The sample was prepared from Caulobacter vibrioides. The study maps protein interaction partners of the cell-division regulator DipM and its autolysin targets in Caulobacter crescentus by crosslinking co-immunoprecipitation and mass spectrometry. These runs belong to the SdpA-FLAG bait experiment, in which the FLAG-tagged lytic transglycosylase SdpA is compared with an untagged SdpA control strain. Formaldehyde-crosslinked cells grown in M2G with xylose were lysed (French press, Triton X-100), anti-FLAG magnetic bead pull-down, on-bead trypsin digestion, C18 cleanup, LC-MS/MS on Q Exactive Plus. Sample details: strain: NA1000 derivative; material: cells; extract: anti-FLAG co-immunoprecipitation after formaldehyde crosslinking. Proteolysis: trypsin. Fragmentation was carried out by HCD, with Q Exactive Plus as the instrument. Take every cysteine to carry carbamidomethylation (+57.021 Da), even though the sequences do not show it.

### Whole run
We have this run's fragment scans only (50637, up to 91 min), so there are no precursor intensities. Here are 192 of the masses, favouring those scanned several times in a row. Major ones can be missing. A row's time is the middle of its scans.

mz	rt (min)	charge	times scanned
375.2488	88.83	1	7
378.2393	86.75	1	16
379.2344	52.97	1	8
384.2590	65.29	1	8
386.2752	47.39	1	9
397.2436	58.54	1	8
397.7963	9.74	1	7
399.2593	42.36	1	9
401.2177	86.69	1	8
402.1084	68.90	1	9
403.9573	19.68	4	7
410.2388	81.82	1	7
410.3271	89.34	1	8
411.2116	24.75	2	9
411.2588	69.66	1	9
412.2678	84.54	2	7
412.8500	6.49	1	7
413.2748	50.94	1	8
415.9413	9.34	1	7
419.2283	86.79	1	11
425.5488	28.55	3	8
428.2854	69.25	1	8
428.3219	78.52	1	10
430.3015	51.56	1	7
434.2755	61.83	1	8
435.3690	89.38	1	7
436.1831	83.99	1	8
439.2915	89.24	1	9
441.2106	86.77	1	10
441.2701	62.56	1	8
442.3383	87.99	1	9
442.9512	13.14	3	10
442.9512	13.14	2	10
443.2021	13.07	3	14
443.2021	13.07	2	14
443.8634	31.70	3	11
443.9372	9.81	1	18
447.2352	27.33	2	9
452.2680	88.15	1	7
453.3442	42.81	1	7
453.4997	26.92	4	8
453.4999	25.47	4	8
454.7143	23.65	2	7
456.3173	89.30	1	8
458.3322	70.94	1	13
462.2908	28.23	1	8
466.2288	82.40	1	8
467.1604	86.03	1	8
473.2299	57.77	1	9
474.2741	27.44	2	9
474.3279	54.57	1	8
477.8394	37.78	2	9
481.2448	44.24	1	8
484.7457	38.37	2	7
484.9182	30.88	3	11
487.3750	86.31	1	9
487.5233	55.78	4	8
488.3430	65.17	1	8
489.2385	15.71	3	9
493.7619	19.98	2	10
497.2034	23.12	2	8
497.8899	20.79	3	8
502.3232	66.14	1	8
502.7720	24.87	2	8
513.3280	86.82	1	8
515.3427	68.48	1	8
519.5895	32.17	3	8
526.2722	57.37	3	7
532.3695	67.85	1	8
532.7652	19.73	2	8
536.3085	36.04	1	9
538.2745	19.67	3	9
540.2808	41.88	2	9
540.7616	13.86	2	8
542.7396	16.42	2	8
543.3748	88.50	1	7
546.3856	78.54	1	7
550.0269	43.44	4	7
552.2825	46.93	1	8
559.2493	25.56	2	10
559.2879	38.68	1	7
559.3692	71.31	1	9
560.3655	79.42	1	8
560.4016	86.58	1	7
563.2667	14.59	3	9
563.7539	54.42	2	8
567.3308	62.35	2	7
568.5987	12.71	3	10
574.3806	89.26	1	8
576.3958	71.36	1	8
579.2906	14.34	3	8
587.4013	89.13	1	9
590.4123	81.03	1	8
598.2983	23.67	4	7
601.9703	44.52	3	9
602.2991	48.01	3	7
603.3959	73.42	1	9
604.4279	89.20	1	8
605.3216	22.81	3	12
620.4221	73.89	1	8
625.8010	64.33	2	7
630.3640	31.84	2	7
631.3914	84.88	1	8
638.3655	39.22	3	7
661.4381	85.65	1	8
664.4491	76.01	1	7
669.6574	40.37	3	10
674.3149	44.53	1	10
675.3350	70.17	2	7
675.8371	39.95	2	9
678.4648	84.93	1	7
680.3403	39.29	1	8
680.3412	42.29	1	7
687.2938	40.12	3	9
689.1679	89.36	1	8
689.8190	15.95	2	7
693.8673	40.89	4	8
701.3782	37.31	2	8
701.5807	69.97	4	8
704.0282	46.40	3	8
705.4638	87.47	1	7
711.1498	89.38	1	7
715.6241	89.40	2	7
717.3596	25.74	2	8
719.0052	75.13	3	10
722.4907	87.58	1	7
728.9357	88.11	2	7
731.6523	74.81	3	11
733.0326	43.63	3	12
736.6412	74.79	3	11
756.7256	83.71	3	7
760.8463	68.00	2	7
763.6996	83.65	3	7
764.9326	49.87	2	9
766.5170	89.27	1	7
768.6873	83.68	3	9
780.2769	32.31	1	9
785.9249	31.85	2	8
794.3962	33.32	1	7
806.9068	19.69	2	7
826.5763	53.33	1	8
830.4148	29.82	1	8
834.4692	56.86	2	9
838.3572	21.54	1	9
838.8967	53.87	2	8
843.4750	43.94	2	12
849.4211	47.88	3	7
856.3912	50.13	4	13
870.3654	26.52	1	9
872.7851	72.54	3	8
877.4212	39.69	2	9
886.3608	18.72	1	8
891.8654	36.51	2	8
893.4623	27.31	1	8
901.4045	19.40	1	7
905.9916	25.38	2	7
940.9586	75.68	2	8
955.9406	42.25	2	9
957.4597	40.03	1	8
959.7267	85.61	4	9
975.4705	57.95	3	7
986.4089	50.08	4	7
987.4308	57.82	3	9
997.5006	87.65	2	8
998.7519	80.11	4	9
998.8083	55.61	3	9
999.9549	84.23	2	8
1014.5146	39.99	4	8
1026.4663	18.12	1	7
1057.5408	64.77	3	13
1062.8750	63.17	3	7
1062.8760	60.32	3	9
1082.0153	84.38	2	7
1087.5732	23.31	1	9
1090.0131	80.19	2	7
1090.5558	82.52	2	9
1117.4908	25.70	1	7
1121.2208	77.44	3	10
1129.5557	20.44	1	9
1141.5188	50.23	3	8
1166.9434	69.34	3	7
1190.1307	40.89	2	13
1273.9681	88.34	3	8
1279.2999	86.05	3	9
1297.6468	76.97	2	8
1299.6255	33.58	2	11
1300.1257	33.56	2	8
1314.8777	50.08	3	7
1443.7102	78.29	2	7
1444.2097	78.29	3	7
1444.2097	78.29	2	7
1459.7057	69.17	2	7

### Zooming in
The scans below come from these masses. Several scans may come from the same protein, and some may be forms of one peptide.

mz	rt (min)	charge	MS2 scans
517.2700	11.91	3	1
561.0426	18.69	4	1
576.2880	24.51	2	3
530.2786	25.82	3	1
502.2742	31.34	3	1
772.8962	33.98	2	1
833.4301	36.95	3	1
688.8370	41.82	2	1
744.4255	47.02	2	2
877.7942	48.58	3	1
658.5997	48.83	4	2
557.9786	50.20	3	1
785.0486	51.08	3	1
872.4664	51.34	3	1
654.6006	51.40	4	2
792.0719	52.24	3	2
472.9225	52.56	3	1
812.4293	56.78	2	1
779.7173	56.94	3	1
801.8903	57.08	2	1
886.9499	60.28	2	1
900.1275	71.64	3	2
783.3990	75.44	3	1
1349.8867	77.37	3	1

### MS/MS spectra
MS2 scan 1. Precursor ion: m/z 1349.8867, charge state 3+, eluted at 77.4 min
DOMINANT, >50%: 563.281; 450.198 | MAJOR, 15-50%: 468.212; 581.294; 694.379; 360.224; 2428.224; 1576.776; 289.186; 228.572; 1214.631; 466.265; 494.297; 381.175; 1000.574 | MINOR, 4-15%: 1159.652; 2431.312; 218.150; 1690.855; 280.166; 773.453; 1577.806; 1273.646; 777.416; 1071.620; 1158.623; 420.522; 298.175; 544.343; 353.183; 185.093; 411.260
Interpreted peaks: none
Sequence: none found

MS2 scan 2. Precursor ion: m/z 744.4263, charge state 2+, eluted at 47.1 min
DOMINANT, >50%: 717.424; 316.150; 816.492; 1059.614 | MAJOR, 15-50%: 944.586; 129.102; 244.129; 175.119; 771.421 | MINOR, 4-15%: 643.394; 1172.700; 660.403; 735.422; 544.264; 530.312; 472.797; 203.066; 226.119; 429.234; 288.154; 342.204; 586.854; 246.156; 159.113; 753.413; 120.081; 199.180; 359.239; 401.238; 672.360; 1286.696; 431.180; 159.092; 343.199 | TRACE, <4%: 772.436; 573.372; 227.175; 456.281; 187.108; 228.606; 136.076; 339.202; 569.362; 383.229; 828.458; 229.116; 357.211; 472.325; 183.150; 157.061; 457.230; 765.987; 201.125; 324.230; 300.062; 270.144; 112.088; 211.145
Interpreted peaks: y1 +R (175.119), y2 +A (246.156), y3 +I (359.239), y4 +I (472.325), y5 +T (573.372), y6 +S (660.403), y7 +G (717.424), y8 +V (816.492), y9 +K (944.586), y9^2 (472.797), y10 +D (1059.614), y10^2 (530.312), y11 +L (1172.700), y11^2 (586.854), y12^2 +L (643.394), b2 +SD (203.066), b3 +L (316.150), b4 +L (429.234), b5 +D (544.264), b6 +K (672.360), b7 +V (771.421), b7-18 (753.413), a3 (288.154), a4 (401.238), precursor-18^2 (735.422), int LL-28 (199.180), int DL-28 (201.125), int LL (227.175), int DL (229.116), int DK (244.129), int DLL (342.204), int DKV (343.199), int LDK (357.211), int LDKV (456.281), int DLLD (457.230), R-17 immonium (112.088)
Sequence: SDLLDKVGSTIIAR
ID confidence: 99%

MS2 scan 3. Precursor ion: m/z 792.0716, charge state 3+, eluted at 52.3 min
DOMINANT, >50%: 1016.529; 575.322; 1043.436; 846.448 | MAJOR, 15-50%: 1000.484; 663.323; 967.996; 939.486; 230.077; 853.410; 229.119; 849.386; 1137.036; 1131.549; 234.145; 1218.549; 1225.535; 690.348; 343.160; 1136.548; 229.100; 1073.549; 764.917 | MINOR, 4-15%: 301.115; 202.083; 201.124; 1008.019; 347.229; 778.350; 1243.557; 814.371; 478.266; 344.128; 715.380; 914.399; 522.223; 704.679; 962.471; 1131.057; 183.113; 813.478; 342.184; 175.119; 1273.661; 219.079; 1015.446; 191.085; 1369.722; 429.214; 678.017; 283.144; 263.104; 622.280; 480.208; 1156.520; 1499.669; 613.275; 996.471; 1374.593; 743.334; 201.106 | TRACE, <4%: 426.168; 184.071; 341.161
Interpreted peaks: y1 +R (175.119), y6 (663.323), y7 +D (778.350), y8 +A (849.386), y9 +I (962.471), y12 +PTL (1273.661), y13^2 +R (715.380), y14^2 +V (764.917), y15^2 +Y (846.448), y16^2 +W (939.486), y17^2 +G (967.996), y18^2 +P (1016.529), y18^3 (678.017), y19^2 +N (1073.549), y20^2 +D (1131.057), b2 +LD (229.119), b3 +N (343.160), y18-17^2 (1008.019), b5-17 (480.208), a2 (201.124), int PGW (341.161), y20^2 iso1 (1131.549)
Sequence: LDNPGWYVRPTLIADTQAGMR
ID confidence: 99%
Another precursor seems to contribute: NDAGVREGDEISMFYDPMISK/3 at m/z 792.03, with b2 (230.077), y2 (234.145), b3 (301.115), y3 (347.229), y4 (478.266), y5 (575.322), y6 (690.348), y7 (853.410), b9 (914.399), y8 (1000.484), b10 (1043.436), b11 (1156.520), y10 (1218.549), b12 (1243.557), b13 (1374.593)

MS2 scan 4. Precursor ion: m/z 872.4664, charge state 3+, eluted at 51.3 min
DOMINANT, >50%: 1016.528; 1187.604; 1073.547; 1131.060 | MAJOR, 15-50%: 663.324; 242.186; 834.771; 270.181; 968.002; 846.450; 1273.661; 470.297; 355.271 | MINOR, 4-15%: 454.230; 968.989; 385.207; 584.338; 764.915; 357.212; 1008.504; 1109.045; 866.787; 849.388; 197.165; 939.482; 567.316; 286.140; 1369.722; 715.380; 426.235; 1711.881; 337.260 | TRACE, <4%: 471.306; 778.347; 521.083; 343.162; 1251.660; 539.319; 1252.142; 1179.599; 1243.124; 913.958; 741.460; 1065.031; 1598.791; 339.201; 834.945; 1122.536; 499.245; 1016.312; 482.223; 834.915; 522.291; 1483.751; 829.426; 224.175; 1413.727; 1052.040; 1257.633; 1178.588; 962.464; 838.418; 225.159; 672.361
Against scan 3, the neutral mass is about 241.18 Da heavier. Recurring here: scan 3's y13^2, y14^2, y15^2, y16^2, y17^2, y18^2, y19^2 and y20^2. Shifted by that mass: scan 3's b2 to 470.297 (b4 here), b3 to 584.338 (b5 here).
Interpreted peaks: y6 (663.324), y7 +D (778.347), y8 +A (849.388), y9 +I (962.464), y12 +PTL (1273.661), y13^2 +R (715.380), y14^2 +V (764.915), y15^2 +Y (846.450), y16^2 +W (939.482), y17^2 +G (968.002), y18^2 +P (1016.528), y19^2 +N (1073.547), y20^2 +D (1131.060), y21^2 +L (1187.604), y22^2 +K (1251.660), y22^3 (834.771), b2 +IK (242.186), b3 +L (355.271), b4 +D (470.297), b5 +N (584.338), y19-17^2 (1065.031), y20-17^2 (1122.536), y21-18^2 (1178.588), y22-17^2 (1243.124), b2-18 (224.175), b2-17 (225.159), b3-18 (337.260), b5-17 (567.316), b8-17^2 (454.230), precursor-17^3 (866.787), int LDN (343.162), int KLD (357.212)
Sequence: IKLDNPGWYVRPTLIADTQAGMR
ID confidence: 99%

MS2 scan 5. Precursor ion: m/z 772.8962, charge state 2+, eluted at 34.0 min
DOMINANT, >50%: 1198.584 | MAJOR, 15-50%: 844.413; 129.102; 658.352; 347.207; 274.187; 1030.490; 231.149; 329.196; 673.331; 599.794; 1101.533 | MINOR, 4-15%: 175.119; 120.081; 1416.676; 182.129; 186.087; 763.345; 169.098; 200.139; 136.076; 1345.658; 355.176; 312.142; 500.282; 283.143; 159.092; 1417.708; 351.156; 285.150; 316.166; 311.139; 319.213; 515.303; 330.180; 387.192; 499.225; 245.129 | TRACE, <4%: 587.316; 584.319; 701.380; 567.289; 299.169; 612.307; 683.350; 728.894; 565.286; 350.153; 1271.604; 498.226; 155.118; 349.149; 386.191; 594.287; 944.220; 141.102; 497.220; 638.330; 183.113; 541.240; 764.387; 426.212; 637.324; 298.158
Interpreted peaks: y1 +R (175.119), y2 +V (274.187), y4 +PE (500.282), y5 +S (587.316), y6 +A (658.352), y7^2 +D (387.192), y8 +A (844.413), y9 +W (1030.490), y10 +A (1101.533), y11 +P (1198.584), y11^2 (599.794), y12 +F (1345.658), y12^2 (673.331), y13 +A (1416.676), b2 +KA (200.139), b3 +F (347.207), b5 +PA (515.303), b6 +W (701.380), b12 (1271.604), b2-18 (182.129), b2-17 (183.113), b3-18 (329.196), b3-17 (330.180), a3 (319.213), precursor-17^2 (764.387), int PA-28 (141.102), int PA (169.098), int FP (245.129), int AFP (316.166), int PAW (355.176), int PAWA (426.212), int PAWAD (541.240), F immonium (120.081), W immonium (159.092)
Sequence: KAFPAWADASPEVR
ID confidence: 99%

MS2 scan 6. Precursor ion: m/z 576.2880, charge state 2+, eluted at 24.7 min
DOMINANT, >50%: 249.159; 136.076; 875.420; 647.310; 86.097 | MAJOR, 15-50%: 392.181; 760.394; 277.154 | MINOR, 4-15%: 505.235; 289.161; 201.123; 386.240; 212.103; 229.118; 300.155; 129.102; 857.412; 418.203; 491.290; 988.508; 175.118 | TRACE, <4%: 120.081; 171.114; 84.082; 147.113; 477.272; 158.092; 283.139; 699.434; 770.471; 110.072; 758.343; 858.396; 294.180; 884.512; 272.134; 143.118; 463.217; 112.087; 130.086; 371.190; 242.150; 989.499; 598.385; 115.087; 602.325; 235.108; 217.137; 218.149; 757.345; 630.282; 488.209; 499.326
Interpreted peaks: y1 +R (175.118), y3 +GG (289.161), y4 +E (418.203), y5 +S (505.235), y7 +AA (647.310), y8 +I (760.394), y9 +D (875.420), y10 +I (988.508), b2 +YI (277.154), b3 +D (392.181), y1-17 (158.092), y3-17 (272.134), y5-17 (488.209), y7-17 (630.282), y9-18 (857.412), y9-17 (858.396), a2 (249.159), int ID-28 (201.123), int ID (229.118), int DIA (300.155), int DIAA (371.190), L/I immonium (86.097), R-17 immonium (112.087), Y immonium (136.076)
Sequence: YIDIAASEGGR
ID confidence: 99%

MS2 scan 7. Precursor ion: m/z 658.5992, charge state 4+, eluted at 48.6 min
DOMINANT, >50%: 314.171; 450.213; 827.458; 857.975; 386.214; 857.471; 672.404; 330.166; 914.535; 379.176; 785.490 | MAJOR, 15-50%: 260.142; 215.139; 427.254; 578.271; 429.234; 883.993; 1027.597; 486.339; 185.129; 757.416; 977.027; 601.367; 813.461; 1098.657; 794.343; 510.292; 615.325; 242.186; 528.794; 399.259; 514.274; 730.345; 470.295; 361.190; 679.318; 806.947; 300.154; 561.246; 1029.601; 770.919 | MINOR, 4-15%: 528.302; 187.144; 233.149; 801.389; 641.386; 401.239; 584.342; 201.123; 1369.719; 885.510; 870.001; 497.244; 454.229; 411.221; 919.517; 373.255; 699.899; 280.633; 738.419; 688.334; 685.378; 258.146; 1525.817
Relative to scan 4, this peptide measures about 15.99 Da heavier. Shared peaks include that scan's b2, b4 and b5. Shifted by that mass: that scan's y6 to 679.318, y7 to 794.343.
Interpreted peaks: y3 +GM[+15.9949]R (379.176), y4 +A (450.213), y5 +Q (578.271), y6 +T (679.318), y7 +D (794.343), b2 +IK (242.186), b4 +LD (470.295), b5 +N (584.342), b7 +PG (738.419), b13^2 (770.919), b13^3 (514.274), b14^2 +L (827.458), b15^2 +I (883.993), b16^2 +A (919.517), b17^2 +D (977.027), b18^3 +T (685.378), y4-64 (386.214), y5-17 (561.246), y7-64 (730.345), y8-64 (801.389), b8-17^2 (454.229), int IAD (300.154), int TLIA (399.259)
Sequence: IKLDNPGWYVRPTLIADTQAGM[+15.9949]R
ID confidence: 99%

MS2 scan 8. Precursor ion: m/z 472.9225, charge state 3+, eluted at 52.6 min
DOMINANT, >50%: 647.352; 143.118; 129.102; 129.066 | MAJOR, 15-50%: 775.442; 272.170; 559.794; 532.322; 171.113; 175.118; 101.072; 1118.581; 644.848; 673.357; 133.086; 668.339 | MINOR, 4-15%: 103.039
Interpreted peaks: y1 +R (175.118), y2 +P (272.170), y4 +LF (532.322), y5 +D (647.352), y6 +K (775.442), y9 +DDL (1118.581), y9^2 (559.794), y11^2 +GI (644.848), y12^2 +G (673.357), b2 +AG (129.066), a2 (101.072), int GI-28 (143.118), int GI (171.113)
Sequence: AGGIDDLKDLFPR
ID confidence: 99%

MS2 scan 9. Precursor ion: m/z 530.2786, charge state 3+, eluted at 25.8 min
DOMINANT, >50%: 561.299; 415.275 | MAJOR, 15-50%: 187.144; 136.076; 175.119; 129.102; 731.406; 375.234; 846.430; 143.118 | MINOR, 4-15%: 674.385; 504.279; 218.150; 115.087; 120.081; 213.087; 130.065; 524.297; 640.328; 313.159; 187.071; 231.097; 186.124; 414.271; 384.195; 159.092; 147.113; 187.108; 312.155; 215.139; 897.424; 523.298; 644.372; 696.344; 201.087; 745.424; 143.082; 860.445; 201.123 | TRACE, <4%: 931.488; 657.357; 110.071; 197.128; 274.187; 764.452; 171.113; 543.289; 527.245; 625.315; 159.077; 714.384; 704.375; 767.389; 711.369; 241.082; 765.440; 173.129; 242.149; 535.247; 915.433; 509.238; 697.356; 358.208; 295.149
Interpreted peaks: y1 +R (175.119), y2 +V (274.187), y3 +T (375.234), y4 +E (504.279), y5 +G (561.299), y6 +I (674.385), y7 +G (731.406), y8 +E (860.445), y9 +A (931.488), b9 (915.433), y3-17 (358.208), y5-18 (543.289), y6-17 (657.357), y7-17 (714.384), b2-18 (241.082), b5-18 (527.245), b6-18 (640.328), b7-18 (711.369), b9-18 (897.424), a2 (231.097), int KTLA (414.271)
Sequence: EEGKTLAEGIGETVR
ID confidence: 99%

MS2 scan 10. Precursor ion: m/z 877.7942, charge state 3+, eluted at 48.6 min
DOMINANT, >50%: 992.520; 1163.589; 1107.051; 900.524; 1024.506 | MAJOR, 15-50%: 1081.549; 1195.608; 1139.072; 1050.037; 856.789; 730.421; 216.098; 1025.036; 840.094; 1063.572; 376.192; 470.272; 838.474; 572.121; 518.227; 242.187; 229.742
Compared with scan 4, this peptide measures about 15.98 Da heavier. The peaks in common include scan 4's b2. Moved by the same mass, divided by the ion's charge: that scan's y19^2 to 1081.549, y20^2 to 1139.072, y21^2 to 1195.608.
Interpreted peaks: y19^2 (1081.549), y20^2 +D (1139.072), y21^2 +L (1195.608), b2 +IK (242.187)
Sequence: IKLDNPGWYVRPTLIADTQAGM[+15.9949]R
ID confidence: 60%

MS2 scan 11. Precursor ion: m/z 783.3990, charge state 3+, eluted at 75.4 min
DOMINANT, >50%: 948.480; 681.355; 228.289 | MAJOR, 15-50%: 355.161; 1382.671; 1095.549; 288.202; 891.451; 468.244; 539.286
Interpreted peaks: y8 (891.451), y9 +G (948.480), y10 +F (1095.549), y13 +DAT (1382.671), int PGAE (355.161), int PGAEL (468.244), int PGAELA (539.286)
Sequence: TAPGAELAAAIDATFGGMDALKEK
ID confidence: 60%

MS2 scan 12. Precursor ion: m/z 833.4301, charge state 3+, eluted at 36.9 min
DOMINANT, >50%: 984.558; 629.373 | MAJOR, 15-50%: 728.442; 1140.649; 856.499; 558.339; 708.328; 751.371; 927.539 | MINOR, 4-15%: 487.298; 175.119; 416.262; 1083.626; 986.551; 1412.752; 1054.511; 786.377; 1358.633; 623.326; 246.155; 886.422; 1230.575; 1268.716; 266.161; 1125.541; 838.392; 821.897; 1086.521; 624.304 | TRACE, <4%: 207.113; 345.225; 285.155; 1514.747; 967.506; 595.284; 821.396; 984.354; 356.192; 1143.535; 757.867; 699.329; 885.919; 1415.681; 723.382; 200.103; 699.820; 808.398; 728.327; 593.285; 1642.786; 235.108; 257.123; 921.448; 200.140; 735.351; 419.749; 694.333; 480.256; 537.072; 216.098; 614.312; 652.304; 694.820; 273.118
Interpreted peaks: y1 +R (175.119), y2 +A (246.155), y3 +V (345.225), y4 +A (416.262), y5 +A (487.298), y6 +A (558.339), y7 +A (629.373), y8 +V (728.442), y9 +Q (856.499), y10 +A (927.539), y11 +G (984.558), y12 +V (1083.626), y13 +G (1140.649), y14 +Q (1268.716), y16 +GS (1412.752), b2 +HK (266.161), b4 +DV (480.256), b5 +D (595.284), b6 +G (652.304), b7 +V (751.371), b10 +SFT (1086.521), b11 +G (1143.535), b12 +S (1230.575), b13 +Q (1358.633), b14^2 +G (708.328), b15^2 +V (757.867), b16^2 +G (786.377), b17 +A (1642.786), b17^2 (821.897), b18^2 +Q (885.919), b11-18 (1125.541), b14-18^2 (699.329), b14-17^2 (699.820), a7 (723.382), int AQ (200.103), int SF-28 (207.113), int SQ (216.098), int SF (235.108), int GAQ (257.123), int GSQ (273.118), int QGV (285.155), int VGAQ (356.192)
Sequence: HKDVDGVSFTGSQGVGAQVAAAAVAR
ID confidence: 99%

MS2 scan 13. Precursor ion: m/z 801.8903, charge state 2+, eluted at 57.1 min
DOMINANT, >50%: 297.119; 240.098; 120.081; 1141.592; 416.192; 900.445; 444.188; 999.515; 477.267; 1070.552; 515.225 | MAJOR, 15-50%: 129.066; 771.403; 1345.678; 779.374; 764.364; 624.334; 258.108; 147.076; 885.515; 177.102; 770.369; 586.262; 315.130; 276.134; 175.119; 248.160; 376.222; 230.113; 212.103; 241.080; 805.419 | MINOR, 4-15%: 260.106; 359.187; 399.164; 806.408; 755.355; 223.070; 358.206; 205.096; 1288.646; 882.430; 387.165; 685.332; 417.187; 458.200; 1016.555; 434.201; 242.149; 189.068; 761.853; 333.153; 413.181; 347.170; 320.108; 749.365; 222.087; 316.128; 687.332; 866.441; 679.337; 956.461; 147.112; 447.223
Interpreted peaks: y1 +K (147.112), y2 +T (248.160), y3 +Q (376.222), y4 +T (477.267), y5 +F (624.334), y6 +F (771.403), y7 +E (900.445), y8 +V (999.515), y9 +A (1070.552), y10 +A (1141.592), y11 +F (1288.646), y12 +G (1345.678), b2 +EQ (258.108), b3 +G (315.130), y3-18 (358.206), y7-18 (882.430), b2-18 (240.098), b2-17 (241.080), b3-18 (297.119), b4-18 (444.188), b5-18 (515.225), b6-18 (586.262), b7-18 (685.332), a2 (230.113), int GF-28 (177.102), int GF (205.096), int AAV (242.149), int GFA (276.134), int QGF (333.153), int GFAA (347.170), int AVEF (447.223), F immonium (120.081)
Sequence: EQGFAAVEFFTQTK
ID confidence: 99%

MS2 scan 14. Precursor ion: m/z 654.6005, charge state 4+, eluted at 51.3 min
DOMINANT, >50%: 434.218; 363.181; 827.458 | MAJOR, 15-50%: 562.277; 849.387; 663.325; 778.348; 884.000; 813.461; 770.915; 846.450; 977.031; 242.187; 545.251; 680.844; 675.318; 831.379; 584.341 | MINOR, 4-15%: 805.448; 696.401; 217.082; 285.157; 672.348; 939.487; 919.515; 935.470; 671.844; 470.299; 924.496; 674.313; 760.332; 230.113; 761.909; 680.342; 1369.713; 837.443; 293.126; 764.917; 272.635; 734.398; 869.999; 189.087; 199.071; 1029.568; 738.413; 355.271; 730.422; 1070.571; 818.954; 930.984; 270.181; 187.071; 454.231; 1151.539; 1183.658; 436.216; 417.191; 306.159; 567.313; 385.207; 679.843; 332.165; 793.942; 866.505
The same neutral mass as scan 4, in a different charge state and at about the same time. Shared peaks include scan 4's b4, b5, y6, y7, y8, y14^2, y15^2 and y16^2.
Interpreted peaks: y2 +MR (306.159), y3 +G (363.181), y4 +A (434.218), y5 +Q (562.277), y6 +T (663.325), y6^2 (332.165), y7 +D (778.348), y8 +A (849.387), y14^2 (764.917), y15^2 +Y (846.450), y16^2 +W (939.487), b2 +IK (242.187), b3 +L (355.271), b4 +D (470.299), b5 +N (584.341), b7 +PG (738.413), b8 +W (924.496), b13^2 (770.915), b14^2 +L (827.458), b15^2 +I (884.000), b16^2 +A (919.515), b17^2 +D (977.031), y4-17 (417.191), y5-17 (545.251), y7-18 (760.332), y8-18 (831.379), y15-18^2 (837.443), y16-17^2 (930.984), b5-17 (567.313), b8-17^2 (454.231), b13-18^2 (761.909), b14-17^2 (818.954), int AD (187.071), int DT-28 (189.087), int DT-18 (199.071), int DT (217.082), int TQ (230.113)
Sequence: IKLDNPGWYVRPTLIADTQAGMR
ID confidence: 99%

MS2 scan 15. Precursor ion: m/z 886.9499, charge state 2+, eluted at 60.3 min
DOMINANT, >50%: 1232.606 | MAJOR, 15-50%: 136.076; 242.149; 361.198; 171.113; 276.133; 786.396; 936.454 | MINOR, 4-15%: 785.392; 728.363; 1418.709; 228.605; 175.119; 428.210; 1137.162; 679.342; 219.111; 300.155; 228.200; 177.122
Interpreted peaks: y1 +R (175.119), y2 +W (361.198), y7 (936.454), y11 (1232.606), b2 +LG (171.113), b3 +A (242.149), int AF (219.111), int GAF (276.133), int LGE (300.155)
Sequence: LGALGEPAGAFIAEDWR
ID confidence: 90%

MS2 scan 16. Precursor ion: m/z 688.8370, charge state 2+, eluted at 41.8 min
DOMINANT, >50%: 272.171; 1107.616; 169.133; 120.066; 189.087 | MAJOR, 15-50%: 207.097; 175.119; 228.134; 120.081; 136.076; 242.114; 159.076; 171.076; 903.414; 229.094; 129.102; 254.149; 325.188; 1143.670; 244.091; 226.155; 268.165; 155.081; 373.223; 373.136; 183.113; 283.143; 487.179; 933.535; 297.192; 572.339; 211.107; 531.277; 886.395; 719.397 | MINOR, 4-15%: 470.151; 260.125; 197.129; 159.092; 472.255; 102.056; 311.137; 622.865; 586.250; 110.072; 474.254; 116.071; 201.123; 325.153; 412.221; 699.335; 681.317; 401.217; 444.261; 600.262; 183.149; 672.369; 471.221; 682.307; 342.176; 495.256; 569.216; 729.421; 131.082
Interpreted peaks: y1 +T (120.066), y2 +S (207.097), y5 +PVA (474.254), y6 +G (531.277), b2 +IN (228.134), b3 +N (342.176), b4 +E (471.221), b5 +E (600.262), b6 +V (699.335), b8 +FG (903.414), y1-18 (102.056), y2-18 (189.087), y3-18 (260.125), b2-17 (211.107), b3-17 (325.153), b6-18 (681.317), b6-17 (682.307), b8-17 (886.395), int GPV (254.149), int PVA (268.165), int GPVA (325.188), int NEE (373.136), int VFGP (401.217), int NNEE (487.179), F immonium (120.081)
Sequence: INNEEVFGPVAST
ID confidence: 99%

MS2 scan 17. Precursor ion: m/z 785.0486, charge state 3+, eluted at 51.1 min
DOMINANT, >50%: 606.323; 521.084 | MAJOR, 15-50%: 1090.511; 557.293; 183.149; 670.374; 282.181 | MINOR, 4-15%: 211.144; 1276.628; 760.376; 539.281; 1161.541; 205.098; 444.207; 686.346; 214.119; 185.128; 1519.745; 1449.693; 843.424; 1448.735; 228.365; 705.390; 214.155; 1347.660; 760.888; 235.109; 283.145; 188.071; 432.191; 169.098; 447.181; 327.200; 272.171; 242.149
Interpreted peaks: y6 (606.323), y7 +V (705.390), y12 (1276.628), y13 +A (1347.660), y15 +AT (1519.745), y15^2 (760.376), int VNL (327.200)
Sequence: AGMTM[+15.9949]VNLATAGVDYHVPFGGTK
ID confidence: 55%
Other contenders: AGM[+15.9949]TMVNLATAGVDYHVPFGGTK (35%)
The doubt is over which residue is modified.

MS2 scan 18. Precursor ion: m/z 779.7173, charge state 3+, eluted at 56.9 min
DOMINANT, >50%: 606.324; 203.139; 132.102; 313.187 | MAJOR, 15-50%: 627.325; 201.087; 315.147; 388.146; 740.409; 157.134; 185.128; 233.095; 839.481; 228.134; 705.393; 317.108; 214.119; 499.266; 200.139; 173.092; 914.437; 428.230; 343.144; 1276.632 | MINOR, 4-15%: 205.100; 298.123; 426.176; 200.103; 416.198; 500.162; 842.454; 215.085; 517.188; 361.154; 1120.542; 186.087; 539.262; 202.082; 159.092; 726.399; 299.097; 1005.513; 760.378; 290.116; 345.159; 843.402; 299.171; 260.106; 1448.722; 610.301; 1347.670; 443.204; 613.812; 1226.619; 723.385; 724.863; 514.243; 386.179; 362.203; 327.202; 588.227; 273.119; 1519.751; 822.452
Interpreted peaks: y4 (362.203), y6 +PF (606.324), y7 +V (705.393), y8 +H (842.454), y9 +Y (1005.513), y10 +D (1120.542), y12 +GV (1276.632), y13 +A (1347.670), y14 +T (1448.722), y14^2 (724.863), y15 +A (1519.751), y15^2 (760.378), b3 +AGM (260.106), b4 +T (361.154), y4-17^2 (173.092), b4-18 (343.144), int AGV (228.134), int GMT (290.116), int NLA (299.171), int VNL (327.202), int MVN (345.159)
Sequence: AGMTMVNLATAGVDYHVPFGGTK
ID confidence: 99%

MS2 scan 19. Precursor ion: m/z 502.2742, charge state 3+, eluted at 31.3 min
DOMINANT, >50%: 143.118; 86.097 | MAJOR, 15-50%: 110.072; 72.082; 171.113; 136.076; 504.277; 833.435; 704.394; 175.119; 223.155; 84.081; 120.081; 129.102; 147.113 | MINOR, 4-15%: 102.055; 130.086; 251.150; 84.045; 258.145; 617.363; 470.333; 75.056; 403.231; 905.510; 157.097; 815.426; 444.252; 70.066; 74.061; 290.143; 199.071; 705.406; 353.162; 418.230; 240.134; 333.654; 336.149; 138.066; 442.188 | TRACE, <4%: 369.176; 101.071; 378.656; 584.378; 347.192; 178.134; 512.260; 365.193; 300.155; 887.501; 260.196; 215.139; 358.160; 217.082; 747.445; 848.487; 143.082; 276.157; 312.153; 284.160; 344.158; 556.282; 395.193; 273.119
Interpreted peaks: none
Sequence: unidentified
Seems to contain ions of: VGTYNPLLK/2 at m/z 502.79, with y1 (147.113), b2 (157.097), b3 (258.145), y2 (260.196), y4 (470.333), y5 (584.378), y6 (747.445), y7 (848.487), y8 (905.510)

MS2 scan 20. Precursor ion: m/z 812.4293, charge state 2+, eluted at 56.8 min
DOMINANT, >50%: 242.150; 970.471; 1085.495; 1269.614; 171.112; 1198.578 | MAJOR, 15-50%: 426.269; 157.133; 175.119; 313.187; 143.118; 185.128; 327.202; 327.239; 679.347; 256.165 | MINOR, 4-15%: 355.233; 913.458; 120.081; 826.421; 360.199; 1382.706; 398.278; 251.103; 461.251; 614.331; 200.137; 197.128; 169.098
Interpreted peaks: y1 +R (175.119), y3 +GQ (360.199), y4 +T (461.251), y6 +FA (679.347), y7 +F (826.421), y8 +S (913.458), y9 +G (970.471), y10 +D (1085.495), y11 +L (1198.578), y12 +A (1269.614), y13 +I (1382.706), b2 +AV (171.112), b3 +A (242.150), b4 +I (355.233), b5 +A (426.269), a2 (143.118), a4 (327.239), a5 (398.278), int AI-28 (157.133), int AI (185.128), int AIA (256.165), F immonium (120.081)
Sequence: AVAIALDGSFFATGQR
ID confidence: 99%

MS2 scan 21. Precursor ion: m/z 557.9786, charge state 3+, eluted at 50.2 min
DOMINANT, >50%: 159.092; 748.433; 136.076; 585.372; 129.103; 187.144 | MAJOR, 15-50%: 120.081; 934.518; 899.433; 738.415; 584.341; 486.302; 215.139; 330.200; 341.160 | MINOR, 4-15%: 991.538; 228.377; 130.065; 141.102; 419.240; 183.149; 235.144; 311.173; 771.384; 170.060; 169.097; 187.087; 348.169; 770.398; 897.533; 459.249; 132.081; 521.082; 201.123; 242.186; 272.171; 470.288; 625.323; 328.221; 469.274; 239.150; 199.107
Against scan 14, this peptide measures about 943.46 Da lighter. The peaks in common include that scan's b2, b5 and b7.
Interpreted peaks: y3 +PTL (330.200), y4 +R (486.302), y5 +V (585.372), y6 +Y (748.433), y7 +W (934.518), y8 +G (991.538), b2 +IK (242.186), b5 +LDN (584.341), b7 +PG (738.415), y2-18 (215.139), y4-17 (469.274), y4-17^2 (235.144), y7-17^2 (459.249), int PT (199.107), int PGW (341.160), int YVR (419.240), Y immonium (136.076), W immonium (159.092)
Sequence: IKLDNPGWYVRPTL
ID confidence: 99%

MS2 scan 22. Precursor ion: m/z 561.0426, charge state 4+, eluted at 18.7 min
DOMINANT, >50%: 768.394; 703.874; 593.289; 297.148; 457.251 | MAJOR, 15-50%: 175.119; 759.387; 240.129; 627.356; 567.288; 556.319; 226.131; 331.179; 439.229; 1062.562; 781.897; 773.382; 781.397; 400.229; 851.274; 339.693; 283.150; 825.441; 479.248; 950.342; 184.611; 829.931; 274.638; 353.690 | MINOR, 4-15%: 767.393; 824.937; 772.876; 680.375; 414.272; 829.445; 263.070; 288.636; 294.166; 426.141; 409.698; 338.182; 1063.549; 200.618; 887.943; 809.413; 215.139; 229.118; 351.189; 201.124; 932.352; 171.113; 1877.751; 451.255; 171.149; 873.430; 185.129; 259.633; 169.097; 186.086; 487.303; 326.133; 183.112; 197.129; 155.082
Interpreted peaks: y1 +R (175.119), y2 +Y (338.182), y3 +T (439.229), y4 +Q (567.288), y5 +I (680.375), y6 +E (809.413), y9 +PGV (1062.562), y12^2 +STR (703.874), y13^2 +E (768.394), y14^2 +L (824.937), b2 +RH (294.166), b3 +G (351.189), b4 +Q (479.248), b4^2 (240.129), b5 +N (593.289), b5^2 (297.148), b6^2 +L (353.690), b14^2 (781.397), y13-18^2 (759.387), b5-17^2 (288.636), b7-17^2 (409.698), b14-17^2 (772.876), a4 (451.255), int PG (155.082), int GQ (186.086), int VE-28 (201.124), int VE (229.118), b14^2 iso1 (781.897)
Sequence: RHGQNLESTRPGVEIQTYR
ID confidence: 99%

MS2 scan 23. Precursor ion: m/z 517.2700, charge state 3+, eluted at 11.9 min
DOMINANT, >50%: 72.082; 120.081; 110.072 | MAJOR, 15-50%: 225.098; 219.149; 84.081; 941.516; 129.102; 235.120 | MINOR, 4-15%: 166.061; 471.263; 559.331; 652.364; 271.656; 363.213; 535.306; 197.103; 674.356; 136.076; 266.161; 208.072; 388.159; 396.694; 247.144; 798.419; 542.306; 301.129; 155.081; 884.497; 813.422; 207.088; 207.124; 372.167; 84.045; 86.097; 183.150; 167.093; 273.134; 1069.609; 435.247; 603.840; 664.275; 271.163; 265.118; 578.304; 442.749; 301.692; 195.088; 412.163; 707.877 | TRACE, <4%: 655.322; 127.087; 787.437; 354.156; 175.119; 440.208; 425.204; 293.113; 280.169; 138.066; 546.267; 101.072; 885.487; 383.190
Interpreted peaks: none
Sequence: not identified

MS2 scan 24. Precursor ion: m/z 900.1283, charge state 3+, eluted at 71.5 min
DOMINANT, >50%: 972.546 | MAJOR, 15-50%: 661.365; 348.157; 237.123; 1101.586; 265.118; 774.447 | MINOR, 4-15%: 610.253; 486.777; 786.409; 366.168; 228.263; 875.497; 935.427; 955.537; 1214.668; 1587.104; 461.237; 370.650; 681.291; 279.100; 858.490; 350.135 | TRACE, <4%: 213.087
Interpreted peaks: y6 (661.365), y7 +I (774.447), y8 +T (875.497), y9 +P (972.546), y9^2 (486.777), y10 +E (1101.586), y11 +L (1214.668), b2 +TY (265.118), b3 +T (366.168), y9-17 (955.537), b3-18 (348.157), b4-18 (461.237), b7-18 (786.409), a2 (237.123), int PD (213.087), int YD (279.100), int AYD (350.135), int PYAYD (610.253), int PYAYDA (681.291)
Sequence: TYTLPDLPYAYDALEPTISANTLR
ID confidence: 90%

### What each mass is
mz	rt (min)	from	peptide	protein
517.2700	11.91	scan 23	no label	-
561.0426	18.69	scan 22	RHGQNLESTRPGVEIQTYR	xylA
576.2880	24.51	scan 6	YIDIAASEGGR	xylA
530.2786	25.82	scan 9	EEGKTLAEGIGETVR	xylA
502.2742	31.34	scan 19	no label	-
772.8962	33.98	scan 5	KAFPAWADASPEVR	xylA
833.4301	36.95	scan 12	HKDVDGVSFTGSQGVGAQVAAAAVAR	xylA
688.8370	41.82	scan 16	INNEEVFGPVAST	xylA
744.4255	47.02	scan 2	SDLLDKVGSTIIAR	xylA
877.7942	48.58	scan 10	IKLDNPGWYVRPTLIADTQAGM[+15.9949]R (uncertain)	xylA, if the peptide is right
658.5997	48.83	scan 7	IKLDNPGWYVRPTLIADTQAGM[+15.9949]R	xylA
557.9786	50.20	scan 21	IKLDNPGWYVRPTL	xylA
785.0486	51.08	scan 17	AGMTM[+15.9949]VNLATAGVDYHVPFGGTK (site uncertain)	xylA
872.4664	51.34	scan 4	IKLDNPGWYVRPTLIADTQAGMR	xylA
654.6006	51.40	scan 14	IKLDNPGWYVRPTLIADTQAGMR	xylA
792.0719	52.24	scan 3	LDNPGWYVRPTLIADTQAGMR	xylA
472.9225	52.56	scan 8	AGGIDDLKDLFPR	murD
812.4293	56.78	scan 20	AVAIALDGSFFATGQR	xylA
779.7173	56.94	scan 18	AGMTMVNLATAGVDYHVPFGGTK	xylA
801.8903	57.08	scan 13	EQGFAAVEFFTQTK	xylA
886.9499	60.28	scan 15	LGALGEPAGAFIAEDWR	DadA-related amino acid oxidase (A0A0H3C908)
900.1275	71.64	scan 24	TYTLPDLPYAYDALEPTISANTLR	Superoxide dismutase (A0A0H3CDZ7)
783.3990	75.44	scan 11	TAPGAELAAAIDATFGGMDALKEK (uncertain)	Superoxide dismutase (A0A0H3CDZ7), if the peptide is right
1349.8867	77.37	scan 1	no label	-

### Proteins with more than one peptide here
- Scans 2, 3, 4, 5, 6, 7, 9, 12, 13, 14, 16, 17, 18, 20, 21 and 22: 13 peptides of Alpha-ketoglutaric semialdehyde dehydrogenase xylA (xylA, A0A0H3C801). These scans cover residues 52-79, 90-104, 119-137, 215-240, 265-280, 335-345, 353-388, 429-451 and 459-472 of its 478 residues. Scan 10 may belong here too.